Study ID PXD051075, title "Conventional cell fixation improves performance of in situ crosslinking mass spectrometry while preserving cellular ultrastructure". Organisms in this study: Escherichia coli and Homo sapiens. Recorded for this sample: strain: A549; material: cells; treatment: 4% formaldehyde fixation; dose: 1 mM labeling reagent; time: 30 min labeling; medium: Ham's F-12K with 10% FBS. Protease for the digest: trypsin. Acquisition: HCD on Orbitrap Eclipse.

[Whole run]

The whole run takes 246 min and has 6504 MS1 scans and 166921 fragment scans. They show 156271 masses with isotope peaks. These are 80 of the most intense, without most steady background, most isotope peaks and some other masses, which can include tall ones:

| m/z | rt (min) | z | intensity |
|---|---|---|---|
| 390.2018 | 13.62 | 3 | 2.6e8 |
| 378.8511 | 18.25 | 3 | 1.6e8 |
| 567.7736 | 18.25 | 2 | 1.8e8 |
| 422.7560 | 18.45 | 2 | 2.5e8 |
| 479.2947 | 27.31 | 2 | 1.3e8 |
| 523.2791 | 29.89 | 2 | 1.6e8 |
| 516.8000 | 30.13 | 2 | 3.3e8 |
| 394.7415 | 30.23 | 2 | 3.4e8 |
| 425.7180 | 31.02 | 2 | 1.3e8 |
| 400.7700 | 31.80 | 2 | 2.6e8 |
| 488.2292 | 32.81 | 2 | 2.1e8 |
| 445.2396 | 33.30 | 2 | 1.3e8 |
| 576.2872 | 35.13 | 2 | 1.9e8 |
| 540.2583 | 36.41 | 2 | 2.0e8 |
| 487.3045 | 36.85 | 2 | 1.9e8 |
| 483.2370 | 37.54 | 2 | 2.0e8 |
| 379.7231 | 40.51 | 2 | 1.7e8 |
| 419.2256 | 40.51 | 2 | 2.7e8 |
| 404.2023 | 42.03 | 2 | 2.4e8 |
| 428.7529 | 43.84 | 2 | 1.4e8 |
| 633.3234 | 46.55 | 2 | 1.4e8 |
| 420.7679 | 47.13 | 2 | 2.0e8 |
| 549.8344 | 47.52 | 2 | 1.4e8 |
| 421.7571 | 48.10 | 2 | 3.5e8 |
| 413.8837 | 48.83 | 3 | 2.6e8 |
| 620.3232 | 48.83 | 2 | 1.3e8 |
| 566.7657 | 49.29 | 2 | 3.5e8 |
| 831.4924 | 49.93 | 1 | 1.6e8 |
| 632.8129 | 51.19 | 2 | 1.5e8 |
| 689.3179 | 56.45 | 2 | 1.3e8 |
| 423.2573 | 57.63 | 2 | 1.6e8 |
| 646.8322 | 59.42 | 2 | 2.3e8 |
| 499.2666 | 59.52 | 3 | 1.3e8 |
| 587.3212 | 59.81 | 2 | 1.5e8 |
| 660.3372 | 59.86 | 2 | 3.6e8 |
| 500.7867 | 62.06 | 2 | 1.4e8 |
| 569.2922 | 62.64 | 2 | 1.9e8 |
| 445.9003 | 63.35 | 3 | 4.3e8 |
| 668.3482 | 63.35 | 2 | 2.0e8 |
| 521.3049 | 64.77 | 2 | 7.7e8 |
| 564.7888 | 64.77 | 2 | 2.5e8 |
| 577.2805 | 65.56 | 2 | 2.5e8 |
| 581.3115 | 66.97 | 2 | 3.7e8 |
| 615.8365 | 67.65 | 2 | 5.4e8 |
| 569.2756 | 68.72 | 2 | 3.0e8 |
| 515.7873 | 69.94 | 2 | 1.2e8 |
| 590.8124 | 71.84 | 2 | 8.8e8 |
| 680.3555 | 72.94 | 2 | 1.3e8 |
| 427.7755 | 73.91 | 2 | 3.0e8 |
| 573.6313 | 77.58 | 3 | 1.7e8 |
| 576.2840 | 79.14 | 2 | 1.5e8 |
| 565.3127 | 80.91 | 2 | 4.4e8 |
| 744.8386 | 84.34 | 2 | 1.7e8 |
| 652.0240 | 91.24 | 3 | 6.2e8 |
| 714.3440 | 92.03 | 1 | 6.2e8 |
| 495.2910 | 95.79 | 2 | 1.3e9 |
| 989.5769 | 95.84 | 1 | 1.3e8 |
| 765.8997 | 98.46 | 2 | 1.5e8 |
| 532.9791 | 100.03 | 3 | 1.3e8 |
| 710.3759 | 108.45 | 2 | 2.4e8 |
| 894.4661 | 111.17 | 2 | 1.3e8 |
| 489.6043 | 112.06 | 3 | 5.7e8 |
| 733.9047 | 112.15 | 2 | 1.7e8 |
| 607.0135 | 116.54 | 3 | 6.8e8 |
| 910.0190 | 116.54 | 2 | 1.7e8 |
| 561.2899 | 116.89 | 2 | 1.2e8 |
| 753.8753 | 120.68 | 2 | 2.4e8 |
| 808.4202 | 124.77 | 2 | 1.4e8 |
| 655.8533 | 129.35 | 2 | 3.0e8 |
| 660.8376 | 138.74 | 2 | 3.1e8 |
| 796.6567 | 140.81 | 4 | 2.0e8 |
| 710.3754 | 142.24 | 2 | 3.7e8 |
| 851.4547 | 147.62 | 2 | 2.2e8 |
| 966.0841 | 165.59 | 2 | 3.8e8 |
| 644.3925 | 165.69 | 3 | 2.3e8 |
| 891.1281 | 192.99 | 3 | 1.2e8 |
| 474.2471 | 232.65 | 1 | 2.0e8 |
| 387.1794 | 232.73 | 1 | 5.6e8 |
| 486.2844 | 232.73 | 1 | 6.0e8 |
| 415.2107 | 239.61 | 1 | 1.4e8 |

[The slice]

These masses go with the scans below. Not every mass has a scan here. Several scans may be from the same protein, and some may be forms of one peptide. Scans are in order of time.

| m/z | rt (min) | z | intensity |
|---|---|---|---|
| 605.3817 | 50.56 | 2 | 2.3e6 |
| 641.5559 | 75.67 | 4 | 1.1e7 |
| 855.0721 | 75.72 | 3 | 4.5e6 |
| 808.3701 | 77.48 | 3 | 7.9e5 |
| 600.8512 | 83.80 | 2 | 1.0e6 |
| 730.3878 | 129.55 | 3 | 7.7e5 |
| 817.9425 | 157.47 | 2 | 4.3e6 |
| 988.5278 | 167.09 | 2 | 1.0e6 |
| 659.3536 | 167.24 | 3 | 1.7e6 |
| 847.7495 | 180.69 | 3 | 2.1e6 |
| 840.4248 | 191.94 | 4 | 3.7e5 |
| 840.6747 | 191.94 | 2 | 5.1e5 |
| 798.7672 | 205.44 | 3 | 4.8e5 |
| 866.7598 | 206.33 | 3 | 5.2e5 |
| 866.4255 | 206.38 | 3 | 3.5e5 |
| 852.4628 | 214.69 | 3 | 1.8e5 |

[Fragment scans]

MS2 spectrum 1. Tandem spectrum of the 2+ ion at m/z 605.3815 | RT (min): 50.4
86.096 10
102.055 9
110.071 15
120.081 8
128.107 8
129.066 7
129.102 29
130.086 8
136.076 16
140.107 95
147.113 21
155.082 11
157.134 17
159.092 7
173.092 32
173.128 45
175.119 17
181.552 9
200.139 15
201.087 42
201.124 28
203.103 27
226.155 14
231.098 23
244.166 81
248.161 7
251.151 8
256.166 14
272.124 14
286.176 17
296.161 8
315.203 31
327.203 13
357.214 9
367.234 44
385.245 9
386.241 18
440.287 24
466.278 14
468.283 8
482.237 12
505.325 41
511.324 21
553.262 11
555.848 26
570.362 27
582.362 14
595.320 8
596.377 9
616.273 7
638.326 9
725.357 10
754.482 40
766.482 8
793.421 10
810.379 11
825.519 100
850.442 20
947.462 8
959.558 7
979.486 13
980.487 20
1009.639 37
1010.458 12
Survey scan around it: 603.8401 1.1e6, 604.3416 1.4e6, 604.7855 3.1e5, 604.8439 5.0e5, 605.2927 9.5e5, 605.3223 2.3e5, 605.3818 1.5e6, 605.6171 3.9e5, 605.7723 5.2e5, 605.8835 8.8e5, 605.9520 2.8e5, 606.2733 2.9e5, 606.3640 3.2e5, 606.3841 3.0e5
Putative peptide: VTK(+56.03)PK(+56.03)TAKPK - 70%; alternatively VTK(+56.03)PKTAK(+56.03)PK - 15%
Marked peaks, taking the likeliest candidate: 129.102: y1-H2O, 130.086: y1-NH3, 147.113: y1, 173.128: a2, 201.124: b2, 226.155: y2-H2O, 244.166: y2, 357.214: int. K(+56.03)TA, 367.234: b3-H2O, 385.245: b3, 505.325: y8++, 555.848: y9++, 582.362: int. PK(+56.03)TAK, 596.377: precursor-H2O++, 825.519: y7, 1009.639: y8

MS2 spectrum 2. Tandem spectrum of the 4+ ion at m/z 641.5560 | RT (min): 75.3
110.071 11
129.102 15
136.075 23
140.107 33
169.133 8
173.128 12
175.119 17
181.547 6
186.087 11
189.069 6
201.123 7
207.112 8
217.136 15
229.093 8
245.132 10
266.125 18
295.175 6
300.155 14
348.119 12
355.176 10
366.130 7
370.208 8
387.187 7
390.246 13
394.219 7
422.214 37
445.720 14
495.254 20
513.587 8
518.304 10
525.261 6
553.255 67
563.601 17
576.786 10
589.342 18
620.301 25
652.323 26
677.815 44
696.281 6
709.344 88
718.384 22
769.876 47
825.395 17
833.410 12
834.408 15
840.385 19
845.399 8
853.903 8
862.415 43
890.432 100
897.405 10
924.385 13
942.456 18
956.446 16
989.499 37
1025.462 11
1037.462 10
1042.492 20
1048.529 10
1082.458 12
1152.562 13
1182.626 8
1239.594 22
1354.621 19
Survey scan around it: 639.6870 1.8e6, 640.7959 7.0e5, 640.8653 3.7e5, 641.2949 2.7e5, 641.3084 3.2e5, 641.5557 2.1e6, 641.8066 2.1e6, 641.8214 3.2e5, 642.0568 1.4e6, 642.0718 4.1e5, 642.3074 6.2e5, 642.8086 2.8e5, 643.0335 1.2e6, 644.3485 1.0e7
Putative peptide: HQGVMVGMGQK(+56.03)DSYVGDEAQSKR - 90%
Marked peaks: 110.071: H immonium, 136.075: Y immonium, 175.119: y1, 186.087: int. QG, 189.069: int. GM, 266.125: b2, 295.175: y5++, 300.155: int. K(+56.03)D, 348.119: int. DSY-H2O, 355.176: b7++, 366.130: int. DSY, 370.208: int. GQK(+56.03), 387.187: int. K(+56.03)DS, 390.246: y3, 394.219: a4, 422.214: b4, 445.720: y8++, 495.254: y9++, 513.587: y13+++, 518.304: y4, 525.261: a5, 553.255: b5, 576.786: y10++, 589.342: y5, 620.301: y11++, 652.323: b6, 677.815: y12++, 709.344: b7, 718.384: y6, 769.876: y13++, 825.395: y14-NH3++, 833.410: y7, 840.385: b8, 853.903: y15-NH3++, 862.415: y15++, 890.432: y8, 897.405: b9, 956.446: y17++, 989.499: y9, 1025.462: b10, 1152.562: y10, 1239.594: y11, 1354.621: y12

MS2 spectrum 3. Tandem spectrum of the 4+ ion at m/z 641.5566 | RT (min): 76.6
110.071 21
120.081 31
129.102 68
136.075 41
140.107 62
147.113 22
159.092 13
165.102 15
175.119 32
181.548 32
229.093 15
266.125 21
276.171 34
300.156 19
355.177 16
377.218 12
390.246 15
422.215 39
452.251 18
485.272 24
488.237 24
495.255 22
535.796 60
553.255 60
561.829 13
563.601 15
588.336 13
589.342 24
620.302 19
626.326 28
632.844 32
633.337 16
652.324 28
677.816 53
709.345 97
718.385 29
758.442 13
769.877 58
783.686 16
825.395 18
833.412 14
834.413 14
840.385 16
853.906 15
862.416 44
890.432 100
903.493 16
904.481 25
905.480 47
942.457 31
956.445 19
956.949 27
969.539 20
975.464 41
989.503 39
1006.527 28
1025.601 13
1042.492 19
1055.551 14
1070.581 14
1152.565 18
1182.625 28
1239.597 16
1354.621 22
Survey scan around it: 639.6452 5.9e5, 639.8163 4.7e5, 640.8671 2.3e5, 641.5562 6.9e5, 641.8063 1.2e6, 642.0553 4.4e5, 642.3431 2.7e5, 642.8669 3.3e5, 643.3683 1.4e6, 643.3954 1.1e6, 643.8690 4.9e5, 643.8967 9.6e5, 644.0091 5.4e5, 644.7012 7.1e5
The same precursor as scan 2. Recurring here: that scan's y10, y11, y11++, y12, y12++, y13++, y15++ and y17++.
Putative peptide: HQGVMVGMGQK(+56.03)DSYVGDEAQSKR - 90%
Marked peaks: 110.071: H immonium, 136.075: Y immonium, 175.119: y1, 266.125: b2, 300.156: int. K(+56.03)D, 355.177: b7++, 390.246: y3, 422.215: b4, 495.255: y9++, 553.255: b5, 589.342: y5, 620.302: y11++, 652.324: b6, 677.816: y12++, 709.345: b7, 718.385: y6, 769.877: y13++, 825.395: y14-NH3++, 833.412: y7, 834.413: y7 isotope, 840.385: b8, 853.906: y15-NH3++, 862.416: y15++, 890.432: y8, 956.445: y17++, 956.949: y17++ isotope, 989.503: y9, 1152.565: y10, 1239.597: y11, 1354.621: y12

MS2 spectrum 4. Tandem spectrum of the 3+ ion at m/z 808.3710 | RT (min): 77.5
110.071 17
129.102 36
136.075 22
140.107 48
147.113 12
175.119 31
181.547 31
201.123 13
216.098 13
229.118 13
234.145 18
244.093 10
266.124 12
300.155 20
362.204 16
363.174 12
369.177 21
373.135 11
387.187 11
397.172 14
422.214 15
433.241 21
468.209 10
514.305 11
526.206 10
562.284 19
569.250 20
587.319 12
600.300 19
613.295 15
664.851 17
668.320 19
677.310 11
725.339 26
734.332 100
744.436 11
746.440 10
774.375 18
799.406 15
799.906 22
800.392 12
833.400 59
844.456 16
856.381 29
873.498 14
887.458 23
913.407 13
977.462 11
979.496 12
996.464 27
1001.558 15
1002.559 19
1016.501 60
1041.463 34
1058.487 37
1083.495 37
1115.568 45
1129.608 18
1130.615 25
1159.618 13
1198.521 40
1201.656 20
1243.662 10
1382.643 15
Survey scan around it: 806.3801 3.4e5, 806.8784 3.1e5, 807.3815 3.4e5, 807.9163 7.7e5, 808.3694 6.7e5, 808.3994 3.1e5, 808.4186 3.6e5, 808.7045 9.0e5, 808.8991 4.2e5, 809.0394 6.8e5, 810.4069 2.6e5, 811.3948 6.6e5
Compared with scan 2, the neutral mass is about 140.10 Da lighter. Shared peaks include scan 2's b2 and b4. Moved by the same mass: that scan's b7 to 569.250 (b5 here).
Putative peptide: HQGVM(+15.99)VGMGQK(+56.03)DSYVGDEAQSK - 90%
Marked peaks: 110.071: H immonium, 129.102: y1-H2O, 136.075: Y immonium, 147.113: y1, 216.098: int. QS, 234.145: y2, 266.124: b2, 300.155: int. K(+56.03)D, 362.204: y3, 363.174: b7++, 369.177: int. K(+56.03)DS-H2O, 373.135: int. GDEA, 387.187: int. K(+56.03)DS, 422.214: b4, 433.241: y4, 562.284: y5, 569.250: b5, 613.295: b11++, 668.320: b6, 677.310: y6, 725.339: b7, 734.332: y7, 833.400: y8, 856.381: b8, 913.407: b9, 977.462: b10-CH4SO, 996.464: y9, 1041.463: b10, 1083.495: y10, 1198.521: y11, 1382.643: y12

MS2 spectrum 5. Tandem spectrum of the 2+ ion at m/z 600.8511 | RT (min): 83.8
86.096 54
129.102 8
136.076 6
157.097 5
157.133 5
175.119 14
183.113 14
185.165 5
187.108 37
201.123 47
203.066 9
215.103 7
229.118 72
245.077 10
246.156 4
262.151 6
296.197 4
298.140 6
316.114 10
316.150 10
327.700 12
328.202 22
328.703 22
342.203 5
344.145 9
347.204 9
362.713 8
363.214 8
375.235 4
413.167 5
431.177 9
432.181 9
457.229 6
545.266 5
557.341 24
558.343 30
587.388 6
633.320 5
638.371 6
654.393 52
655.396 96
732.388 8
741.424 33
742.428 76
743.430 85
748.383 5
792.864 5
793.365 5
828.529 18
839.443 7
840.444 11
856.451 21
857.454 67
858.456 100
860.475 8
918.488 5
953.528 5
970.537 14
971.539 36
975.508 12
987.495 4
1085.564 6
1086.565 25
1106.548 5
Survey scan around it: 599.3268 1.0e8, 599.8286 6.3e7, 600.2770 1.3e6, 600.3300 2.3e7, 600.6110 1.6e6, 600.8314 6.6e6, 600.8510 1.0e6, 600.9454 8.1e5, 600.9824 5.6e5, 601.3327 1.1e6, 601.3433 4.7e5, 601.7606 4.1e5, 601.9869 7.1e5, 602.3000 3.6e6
Putative peptide: ADSVGK(+56.03)LVTVR - 35%; alternatively anything else - 65%
Marked peaks: 86.096: L/I immonium, 175.119: y1, 375.235: y3, 587.388: y5, 828.529: y7

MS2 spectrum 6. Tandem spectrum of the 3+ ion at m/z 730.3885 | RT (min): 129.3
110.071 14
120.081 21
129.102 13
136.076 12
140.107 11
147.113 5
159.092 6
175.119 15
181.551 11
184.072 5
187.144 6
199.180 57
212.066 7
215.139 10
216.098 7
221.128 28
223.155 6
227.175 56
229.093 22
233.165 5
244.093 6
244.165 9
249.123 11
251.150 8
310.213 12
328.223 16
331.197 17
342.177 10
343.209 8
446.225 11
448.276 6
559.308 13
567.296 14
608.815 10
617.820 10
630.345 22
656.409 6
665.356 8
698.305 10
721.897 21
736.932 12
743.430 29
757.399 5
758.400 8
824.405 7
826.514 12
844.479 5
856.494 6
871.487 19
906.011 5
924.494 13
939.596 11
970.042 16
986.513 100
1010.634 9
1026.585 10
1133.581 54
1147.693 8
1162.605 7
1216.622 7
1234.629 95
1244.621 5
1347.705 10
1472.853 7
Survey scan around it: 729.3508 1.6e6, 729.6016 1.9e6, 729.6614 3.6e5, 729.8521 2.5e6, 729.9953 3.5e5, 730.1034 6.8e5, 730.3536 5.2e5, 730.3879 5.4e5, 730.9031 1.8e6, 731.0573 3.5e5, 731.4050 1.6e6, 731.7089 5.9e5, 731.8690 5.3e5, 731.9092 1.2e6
Putative peptide: NNIC(+57.02)SQPDLHAIGLSIIPAR - 99%
Marked peaks: 110.071: H immonium, 175.119: y1, 212.066: b2-NH3, 229.093: b2, 342.177: b3, 343.209: y3, 656.409: y6, 736.932: y14++, 826.514: y8, 844.479: y16++, 924.494: y17++, 939.596: y9, 1010.634: y10, 1147.693: y11, 1472.853: y14

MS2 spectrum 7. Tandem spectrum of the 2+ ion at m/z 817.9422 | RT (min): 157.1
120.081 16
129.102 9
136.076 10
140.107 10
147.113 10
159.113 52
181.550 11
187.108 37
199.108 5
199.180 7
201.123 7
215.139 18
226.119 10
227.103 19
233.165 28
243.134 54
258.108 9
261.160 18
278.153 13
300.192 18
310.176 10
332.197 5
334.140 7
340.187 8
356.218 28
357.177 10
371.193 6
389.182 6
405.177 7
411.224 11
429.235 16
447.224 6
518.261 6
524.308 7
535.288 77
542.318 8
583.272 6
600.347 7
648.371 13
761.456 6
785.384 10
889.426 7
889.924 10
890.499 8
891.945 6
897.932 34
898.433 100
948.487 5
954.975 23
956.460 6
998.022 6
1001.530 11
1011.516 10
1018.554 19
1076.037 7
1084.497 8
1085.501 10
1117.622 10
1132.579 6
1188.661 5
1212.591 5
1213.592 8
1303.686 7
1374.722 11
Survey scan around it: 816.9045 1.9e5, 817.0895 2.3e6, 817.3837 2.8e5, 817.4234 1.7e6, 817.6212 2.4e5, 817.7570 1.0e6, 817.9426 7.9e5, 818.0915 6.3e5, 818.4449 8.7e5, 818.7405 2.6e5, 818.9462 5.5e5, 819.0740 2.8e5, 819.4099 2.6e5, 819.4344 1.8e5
Putative peptide: LFADAVQELLPQYK - 99%
Marked peaks: 120.081: F immonium, 129.102: y1-H2O, 136.076: Y immonium, 147.113: y1, 233.165: a2, 258.108: int. ADA, 261.160: b2, 310.176: y2, 332.197: b3, 334.140: int. FAD, 356.218: int. ELL, 357.177: int. VQE, 371.193: int. QEL, 389.182: int. PQY, 405.177: int. FADA, 447.224: b4, 518.261: b5, 535.288: y4, 648.371: y5, 761.456: y6, 890.499: y7, 1001.530: y8-NH3, 1018.554: y8, 1117.622: y9, 1188.661: y10, 1303.686: y11, 1374.722: y12

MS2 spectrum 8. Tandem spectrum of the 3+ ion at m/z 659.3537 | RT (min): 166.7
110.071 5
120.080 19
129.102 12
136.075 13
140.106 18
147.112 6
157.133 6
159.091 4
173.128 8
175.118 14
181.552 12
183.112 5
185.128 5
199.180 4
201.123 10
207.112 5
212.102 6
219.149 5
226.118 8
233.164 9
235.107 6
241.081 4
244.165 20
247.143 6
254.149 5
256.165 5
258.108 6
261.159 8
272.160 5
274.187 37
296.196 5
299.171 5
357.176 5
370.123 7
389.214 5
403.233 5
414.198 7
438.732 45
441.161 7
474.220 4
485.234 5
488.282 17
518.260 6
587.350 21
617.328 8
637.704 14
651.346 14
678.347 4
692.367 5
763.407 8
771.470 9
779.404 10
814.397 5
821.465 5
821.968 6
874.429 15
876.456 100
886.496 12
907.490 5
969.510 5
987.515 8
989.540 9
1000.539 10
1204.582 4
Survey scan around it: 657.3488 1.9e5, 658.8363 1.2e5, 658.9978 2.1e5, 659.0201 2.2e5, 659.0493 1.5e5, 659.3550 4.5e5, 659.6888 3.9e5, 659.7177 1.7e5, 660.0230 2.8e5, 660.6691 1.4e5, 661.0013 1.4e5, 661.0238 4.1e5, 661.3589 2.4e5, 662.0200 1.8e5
Relative to scan 7, the neutral mass is about 341.17 Da heavier. The peaks in common include that scan's b2 and b5. Moved by the same mass: scan 7's y1 to 488.282 (y3 here), y2 to 651.346 (y4 here), y4 to 876.456 (y6 here), y5 to 989.540 (y7 here).
Putative peptide: LFADAVQELLPQYK(+56.03)ER - 90%
Marked peaks: 120.080: F immonium, 136.075: Y immonium, 175.118: y1, 226.118: int. PQ, 233.164: a2, 258.108: int. QE, 261.159: b2, 299.171: int. AVQ, 357.176: int. VQE, 414.198: int. DAVQ, 438.732: y6++, 488.282: y3, 518.260: b5, 617.328: b6, 651.346: y4, 779.404: y5, 874.429: b8, 876.456: y6, 969.510: b9-H2O, 987.515: b9, 989.540: y7

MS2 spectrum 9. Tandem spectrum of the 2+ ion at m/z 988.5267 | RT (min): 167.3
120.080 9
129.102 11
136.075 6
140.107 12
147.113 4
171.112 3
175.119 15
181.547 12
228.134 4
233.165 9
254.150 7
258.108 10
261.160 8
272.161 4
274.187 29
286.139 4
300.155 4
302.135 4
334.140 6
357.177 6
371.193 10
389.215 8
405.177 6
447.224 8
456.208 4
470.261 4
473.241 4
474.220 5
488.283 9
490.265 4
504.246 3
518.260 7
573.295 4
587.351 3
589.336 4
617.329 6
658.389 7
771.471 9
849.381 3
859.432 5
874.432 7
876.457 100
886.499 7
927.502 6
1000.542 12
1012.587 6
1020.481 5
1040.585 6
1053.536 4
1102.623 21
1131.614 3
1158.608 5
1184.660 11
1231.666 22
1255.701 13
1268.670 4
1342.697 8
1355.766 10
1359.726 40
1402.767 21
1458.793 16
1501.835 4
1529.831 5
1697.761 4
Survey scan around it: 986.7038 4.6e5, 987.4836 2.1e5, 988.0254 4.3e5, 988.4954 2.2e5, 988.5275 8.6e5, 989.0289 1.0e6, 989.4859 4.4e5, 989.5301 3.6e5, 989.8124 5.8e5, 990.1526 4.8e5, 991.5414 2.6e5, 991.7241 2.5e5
The same neutral mass as scan 8, in a different charge state. The peaks in common include that scan's b2, b5, b6, b8, y1, y3 and y6.
Putative peptide: LFADAVQELLPQYK(+56.03)ER - 90%
Marked peaks: 120.080: F immonium, 136.075: Y immonium, 171.112: int. AV, 175.119: y1, 228.134: int. VQ, 233.165: a2, 258.108: int. QE, 261.160: b2, 286.139: int. DAV, 334.140: int. FAD, 357.177: int. VQE, 371.193: int. QEL, 405.177: int. FADA, 447.224: b4, 470.261: int. VQEL, 488.283: y3, 490.265: a5, 518.260: b5, 589.336: a6, 617.329: b6, 859.432: y6-NH3, 874.432: b8, 876.457: y6, 1102.623: y8, 1231.666: y9, 1342.697: y10-NH3, 1359.726: y10, 1458.793: y11, 1529.831: y12

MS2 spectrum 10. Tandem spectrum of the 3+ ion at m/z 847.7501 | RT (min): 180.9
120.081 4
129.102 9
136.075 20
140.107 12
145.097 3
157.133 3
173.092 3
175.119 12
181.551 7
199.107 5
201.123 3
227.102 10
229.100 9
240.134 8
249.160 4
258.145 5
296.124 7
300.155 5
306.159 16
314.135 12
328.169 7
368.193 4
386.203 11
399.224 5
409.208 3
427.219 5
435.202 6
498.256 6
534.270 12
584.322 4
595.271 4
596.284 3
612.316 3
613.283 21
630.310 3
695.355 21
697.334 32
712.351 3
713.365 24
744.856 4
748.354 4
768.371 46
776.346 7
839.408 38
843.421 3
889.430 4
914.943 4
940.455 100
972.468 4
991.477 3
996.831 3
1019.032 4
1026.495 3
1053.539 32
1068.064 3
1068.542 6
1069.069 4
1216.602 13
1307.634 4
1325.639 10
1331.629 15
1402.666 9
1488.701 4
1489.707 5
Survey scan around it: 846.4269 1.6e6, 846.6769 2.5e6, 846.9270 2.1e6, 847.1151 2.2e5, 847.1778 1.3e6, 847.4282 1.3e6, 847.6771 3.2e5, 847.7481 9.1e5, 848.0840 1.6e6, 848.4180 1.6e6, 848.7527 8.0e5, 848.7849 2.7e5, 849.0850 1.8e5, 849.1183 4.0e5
Putative peptide: EKQPMVPESLADYITAAYVEMR - 99%
Marked peaks: 136.075: Y immonium, 145.097: int. TA-CO, 173.092: int. TA, 175.119: y1, 199.107: int. PE-CO, 201.123: int. SL, 227.102: int. PE, 229.100: int. PM, 240.134: b2-H2O, 258.145: b2, 296.124: int. PES-H2O, 300.155: int. LAD, 306.159: y2, 314.135: int. PES, 328.169: int. PMV, 368.193: b3-H2O, 386.203: b3, 427.219: int. PESL, 435.202: y3, 498.256: int. PESLA, 534.270: y4, 596.284: b5-H2O, 613.283: int. PESLAD, 695.355: b6-H2O, 697.334: y5, 713.365: b6, 744.856: b13++, 768.371: y6, 839.408: y7, 914.943: y16++, 940.455: y8, 1026.495: b9, 1053.539: y9, 1216.602: y10, 1307.634: b12-H2O, 1325.639: b12, 1331.629: y11, 1402.666: y12, 1488.701: b13, 1489.707: b13 isotope

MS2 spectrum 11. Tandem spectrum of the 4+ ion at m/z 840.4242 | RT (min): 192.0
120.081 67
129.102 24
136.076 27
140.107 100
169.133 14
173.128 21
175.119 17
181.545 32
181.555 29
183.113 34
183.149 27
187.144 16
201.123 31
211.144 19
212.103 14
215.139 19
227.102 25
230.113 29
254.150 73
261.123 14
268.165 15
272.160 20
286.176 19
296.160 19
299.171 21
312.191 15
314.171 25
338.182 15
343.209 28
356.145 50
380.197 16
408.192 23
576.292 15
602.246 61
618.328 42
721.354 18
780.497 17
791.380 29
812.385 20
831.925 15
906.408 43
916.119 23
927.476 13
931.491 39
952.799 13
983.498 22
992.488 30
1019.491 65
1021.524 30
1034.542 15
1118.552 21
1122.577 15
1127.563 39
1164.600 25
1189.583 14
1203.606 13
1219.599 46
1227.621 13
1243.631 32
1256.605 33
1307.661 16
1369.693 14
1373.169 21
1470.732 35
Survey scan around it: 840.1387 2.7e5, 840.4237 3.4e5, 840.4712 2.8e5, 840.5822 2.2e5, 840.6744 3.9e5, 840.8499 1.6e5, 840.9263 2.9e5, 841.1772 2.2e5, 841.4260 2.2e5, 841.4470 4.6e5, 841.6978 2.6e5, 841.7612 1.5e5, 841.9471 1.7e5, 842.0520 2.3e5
Putative peptide: VTALTQMESAC(+57.02)VTIHEALK(+56.03)TVIDSQTHYR - 85%; alternatively anything else - 15%
Marked peaks: 136.076: Y immonium, 173.128: a2, 175.119: y1, 183.113: b2-H2O, 201.123: b2, 254.150: b3-H2O, 268.165: int. TAL-H2O, 272.160: b3, 286.176: int. TAL, 296.160: int. EAL-H2O, 314.171: int. EAL, 338.182: y2, 576.292: y4, 791.380: y6, 906.408: y7, 927.476: y15++, 1019.491: y8, 1034.542: y17++, 1118.552: y9, 1219.599: y10, 1307.661: y22++, 1373.169: y23++

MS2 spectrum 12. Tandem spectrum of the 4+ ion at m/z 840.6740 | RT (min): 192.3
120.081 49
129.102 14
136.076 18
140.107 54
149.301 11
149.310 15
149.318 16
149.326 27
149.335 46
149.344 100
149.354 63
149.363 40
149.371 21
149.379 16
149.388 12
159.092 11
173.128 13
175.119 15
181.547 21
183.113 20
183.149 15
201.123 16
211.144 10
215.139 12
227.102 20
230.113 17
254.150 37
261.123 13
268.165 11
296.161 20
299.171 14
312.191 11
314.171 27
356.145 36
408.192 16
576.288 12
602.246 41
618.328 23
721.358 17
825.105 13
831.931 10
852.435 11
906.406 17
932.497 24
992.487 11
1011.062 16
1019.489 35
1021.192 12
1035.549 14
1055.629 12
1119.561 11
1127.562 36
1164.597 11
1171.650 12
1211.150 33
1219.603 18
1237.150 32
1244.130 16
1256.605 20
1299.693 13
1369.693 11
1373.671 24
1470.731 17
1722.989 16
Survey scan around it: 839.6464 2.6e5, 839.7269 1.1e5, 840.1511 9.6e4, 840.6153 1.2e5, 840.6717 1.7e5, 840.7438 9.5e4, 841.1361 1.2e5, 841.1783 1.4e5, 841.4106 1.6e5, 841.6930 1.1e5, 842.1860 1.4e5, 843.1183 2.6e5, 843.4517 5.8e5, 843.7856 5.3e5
Putative peptide: VTALTQMESAC(+57.02)VTIHEALK(+57.02)TVIDSQTHYR - 25%; alternatively VTALTQMESAC(+57.02)VTIH(+57.02)EALKTVIDSQTHYR - 5%; alternatively anything else - 70%
Marked peaks, taking the likeliest candidate: 136.076: Y immonium, 173.128: a2, 175.119: y1, 183.113: b2-H2O, 201.123: b2, 254.150: b3-H2O, 576.288: y4, 906.406: y7, 992.487: y25+++, 1019.489: y8, 1164.597: y19++, 1219.603: y10, 1373.671: y23++

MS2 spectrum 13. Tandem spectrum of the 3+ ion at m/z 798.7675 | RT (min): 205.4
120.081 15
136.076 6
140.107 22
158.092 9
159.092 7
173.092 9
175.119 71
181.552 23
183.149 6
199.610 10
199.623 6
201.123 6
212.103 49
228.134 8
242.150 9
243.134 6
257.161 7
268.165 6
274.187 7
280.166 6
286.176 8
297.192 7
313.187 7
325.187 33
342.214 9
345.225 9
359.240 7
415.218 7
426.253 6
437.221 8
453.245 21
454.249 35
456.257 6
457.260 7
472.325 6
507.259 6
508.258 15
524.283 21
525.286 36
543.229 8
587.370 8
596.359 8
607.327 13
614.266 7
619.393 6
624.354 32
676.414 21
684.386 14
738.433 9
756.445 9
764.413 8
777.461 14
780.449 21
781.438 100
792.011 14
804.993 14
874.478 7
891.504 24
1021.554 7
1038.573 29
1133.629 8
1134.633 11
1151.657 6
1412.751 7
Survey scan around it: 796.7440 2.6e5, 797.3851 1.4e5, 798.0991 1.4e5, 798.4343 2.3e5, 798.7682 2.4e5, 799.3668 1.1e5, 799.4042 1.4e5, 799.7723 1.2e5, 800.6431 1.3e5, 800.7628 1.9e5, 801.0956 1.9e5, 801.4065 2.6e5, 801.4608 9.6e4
Putative peptide: no peptide assigned

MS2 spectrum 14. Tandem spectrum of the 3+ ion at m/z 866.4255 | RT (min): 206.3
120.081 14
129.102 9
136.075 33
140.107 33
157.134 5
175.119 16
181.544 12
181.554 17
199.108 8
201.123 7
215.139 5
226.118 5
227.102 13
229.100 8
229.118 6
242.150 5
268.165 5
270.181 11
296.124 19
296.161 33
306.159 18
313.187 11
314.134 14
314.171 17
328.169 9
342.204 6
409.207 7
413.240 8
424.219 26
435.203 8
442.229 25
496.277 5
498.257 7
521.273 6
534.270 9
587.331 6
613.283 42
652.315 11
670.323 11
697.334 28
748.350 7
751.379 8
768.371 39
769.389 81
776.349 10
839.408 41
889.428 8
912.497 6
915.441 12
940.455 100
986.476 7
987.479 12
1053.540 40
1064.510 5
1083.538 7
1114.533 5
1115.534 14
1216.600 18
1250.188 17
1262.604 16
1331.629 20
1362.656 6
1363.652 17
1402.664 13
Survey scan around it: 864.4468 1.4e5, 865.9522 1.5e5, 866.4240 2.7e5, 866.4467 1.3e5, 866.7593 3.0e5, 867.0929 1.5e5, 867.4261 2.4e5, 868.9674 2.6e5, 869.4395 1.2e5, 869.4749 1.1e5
Compared with scan 10, the neutral mass is about 56.03 Da heavier. Recurring here: that scan's y5, y6, y7, y8, y9, y10, y11 and y12. Shifted by that mass: that scan's b2 to 314.171, b3 to 442.229, b6 to 769.389.
Putative peptide: EK(+56.03)QPMVPESLADYITAAYVEMR - 90%
Marked peaks: 136.075: Y immonium, 175.119: y1, 199.108: int. PE-CO, 201.123: int. SL, 215.139: int. IT, 226.118: int. QP, 227.102: int. PE, 229.100: int. PM, 229.118: int. VE, 296.124: int. PES-H2O, 296.161: b2-H2O, 306.159: y2, 313.187: int. K(+56.03)Q, 314.134: int. PES, 314.171: b2, 328.169: int. PMV, 424.219: b3-H2O, 435.203: y3, 442.229: b3, 498.257: int. PESLA, 521.273: b4-H2O, 534.270: y4, 613.283: int. PESLAD, 652.315: b5-H2O, 670.323: b5, 697.334: y5, 751.379: b6-H2O, 768.371: y6, 769.389: b6, 839.408: y7, 940.455: y8, 1053.540: y9, 1064.510: b9-H2O, 1216.600: y10, 1331.629: y11, 1363.652: b12-H2O, 1402.664: y12

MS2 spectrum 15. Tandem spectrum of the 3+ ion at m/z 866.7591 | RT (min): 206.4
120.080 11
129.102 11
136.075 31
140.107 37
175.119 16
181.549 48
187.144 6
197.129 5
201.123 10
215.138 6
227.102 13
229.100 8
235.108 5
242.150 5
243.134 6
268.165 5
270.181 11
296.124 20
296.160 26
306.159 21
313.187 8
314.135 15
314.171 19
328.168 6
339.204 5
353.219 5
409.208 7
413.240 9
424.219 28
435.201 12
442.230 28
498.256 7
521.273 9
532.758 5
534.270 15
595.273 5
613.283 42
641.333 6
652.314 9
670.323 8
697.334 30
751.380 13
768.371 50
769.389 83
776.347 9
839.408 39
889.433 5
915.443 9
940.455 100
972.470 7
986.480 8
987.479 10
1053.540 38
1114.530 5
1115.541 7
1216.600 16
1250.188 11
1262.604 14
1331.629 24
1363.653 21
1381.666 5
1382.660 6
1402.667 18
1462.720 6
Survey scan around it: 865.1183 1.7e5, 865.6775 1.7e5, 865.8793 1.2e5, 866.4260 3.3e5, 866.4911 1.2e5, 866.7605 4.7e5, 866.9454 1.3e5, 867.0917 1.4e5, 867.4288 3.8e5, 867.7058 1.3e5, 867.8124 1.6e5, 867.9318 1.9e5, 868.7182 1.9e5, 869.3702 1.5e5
Putative peptide: EK(+56.03)QPMVPESLADYITAAYVEMR as its M+1 isotope - 90%
Marked peaks: 136.075: Y immonium, 175.119: y1, 187.144: int. IT-CO, 197.129: int. VP, 201.123: int. SL, 215.138: int. IT, 227.102: int. PE, 229.100: int. PM, 235.108: int. AY, 296.124: int. PES-H2O, 296.160: b2-H2O, 306.159: y2, 313.187: int. K(+56.03)Q, 314.135: int. PES, 314.171: b2, 328.168: int. PMV, 424.219: b3-H2O, 435.201: y3, 442.230: b3, 498.256: int. PESLA, 521.273: b4-H2O, 532.758: b9-H2O++, 534.270: y4, 613.283: int. PESLAD, 652.314: b5-H2O, 670.323: b5, 697.334: y5, 751.380: b6-H2O, 768.371: y6, 769.389: b6, 839.408: y7, 940.455: y8, 1053.540: y9, 1216.600: y10, 1331.629: y11, 1363.653: b12-H2O, 1381.666: b12, 1382.660: b12 isotope, 1402.667: y12

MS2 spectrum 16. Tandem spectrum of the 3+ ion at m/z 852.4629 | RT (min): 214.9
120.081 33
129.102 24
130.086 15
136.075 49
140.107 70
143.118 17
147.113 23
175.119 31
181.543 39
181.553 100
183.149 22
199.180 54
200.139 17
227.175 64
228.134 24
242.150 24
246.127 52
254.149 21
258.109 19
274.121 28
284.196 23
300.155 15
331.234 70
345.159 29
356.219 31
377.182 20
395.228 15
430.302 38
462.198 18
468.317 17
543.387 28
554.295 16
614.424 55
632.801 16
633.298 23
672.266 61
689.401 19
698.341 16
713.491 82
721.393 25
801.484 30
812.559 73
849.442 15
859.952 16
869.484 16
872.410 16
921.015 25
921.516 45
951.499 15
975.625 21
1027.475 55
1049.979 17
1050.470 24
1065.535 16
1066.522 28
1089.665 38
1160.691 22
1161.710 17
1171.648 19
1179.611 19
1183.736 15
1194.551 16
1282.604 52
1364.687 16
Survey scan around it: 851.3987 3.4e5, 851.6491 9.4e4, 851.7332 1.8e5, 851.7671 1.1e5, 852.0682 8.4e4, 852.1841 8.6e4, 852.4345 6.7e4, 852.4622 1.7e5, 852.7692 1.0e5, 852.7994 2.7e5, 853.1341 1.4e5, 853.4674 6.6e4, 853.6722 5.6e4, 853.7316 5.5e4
Putative peptide: LLEPIC(+57.02)DADPSALANYVVALVK(+56.03)K - 90%
Marked peaks: 129.102: y1-H2O, 130.086: y1-NH3, 136.075: Y immonium, 147.113: y1, 199.180: a2, 227.175: b2, 284.196: int. VAL, 331.234: y2, 356.219: b3, 377.182: int. NYV, 430.302: y3, 468.317: int. ALVK(+56.03), 543.387: y4, 554.295: int. PSALAN, 614.424: y5, 672.266: int. PIC(+57.02)DAD, 713.491: y6, 812.559: y7, 975.625: y8, 1027.475: b9, 1089.665: y9, 1282.604: b12

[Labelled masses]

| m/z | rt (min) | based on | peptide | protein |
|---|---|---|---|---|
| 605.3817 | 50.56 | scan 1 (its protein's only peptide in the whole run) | VTK(+56.03)PK(+56.03)TAKPK (site uncertain) | H1-1 (rests on one peptide) |
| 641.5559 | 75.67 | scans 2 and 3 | HQGVMVGMGQK(+56.03)DSYVGDEAQSKR | ACTG1 (or a close relative) |
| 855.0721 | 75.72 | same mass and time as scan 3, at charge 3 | HQGVMVGMGQK(+56.03)DSYVGDEAQSKR | ACTG1 (or a close relative) |
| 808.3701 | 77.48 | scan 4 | HQGVM(+15.99)VGMGQK(+56.03)DSYVGDEAQSK | ACTG1 (or a close relative) |
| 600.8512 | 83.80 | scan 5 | ADSVGK(+56.03)LVTVR (only a guess) | MCM7, if the peptide is right |
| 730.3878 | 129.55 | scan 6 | NNIC(+57.02)SQPDLHAIGLSIIPAR | XPC |
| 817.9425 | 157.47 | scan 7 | LFADAVQELLPQYK | MCM7 |
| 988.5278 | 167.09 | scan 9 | LFADAVQELLPQYK(+56.03)ER | MCM7 |
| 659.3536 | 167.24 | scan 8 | LFADAVQELLPQYK(+56.03)ER | MCM7 |
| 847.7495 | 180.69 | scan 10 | EKQPMVPESLADYITAAYVEMR | MCM7 |
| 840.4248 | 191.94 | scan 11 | VTALTQMESAC(+57.02)VTIHEALK(+56.03)TVIDSQTHYR | TMED3 |
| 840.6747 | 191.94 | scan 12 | VTALTQMESAC(+57.02)VTIHEALK(+57.02)TVIDSQTHYR (only a guess) | TMED3, if the peptide is right |
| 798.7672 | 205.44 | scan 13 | unknown | - |
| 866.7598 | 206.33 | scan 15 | EK(+56.03)QPMVPESLADYITAAYVEMR as its M+1 isotope | MCM7 |
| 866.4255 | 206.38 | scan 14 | EK(+56.03)QPMVPESLADYITAAYVEMR | MCM7 |
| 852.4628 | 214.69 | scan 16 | LLEPIC(+57.02)DADPSALANYVVALVK(+56.03)K | RBM27 |

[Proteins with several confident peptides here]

- Scans 2, 3 and 4: 2 peptides of Actin, cytoplasmic 2 (ACTG1, P63261). These scans cover residues 40-62 of its 375 residues. Each could also come from a close relative.
- Scans 7, 8, 9, 10, 14 and 15: 3 peptides of DNA replication licensing factor MCM7 (MCM7, P33993). These scans cover residues 76-91 and 568-589 of its 719 residues. Scan 5 may belong here too.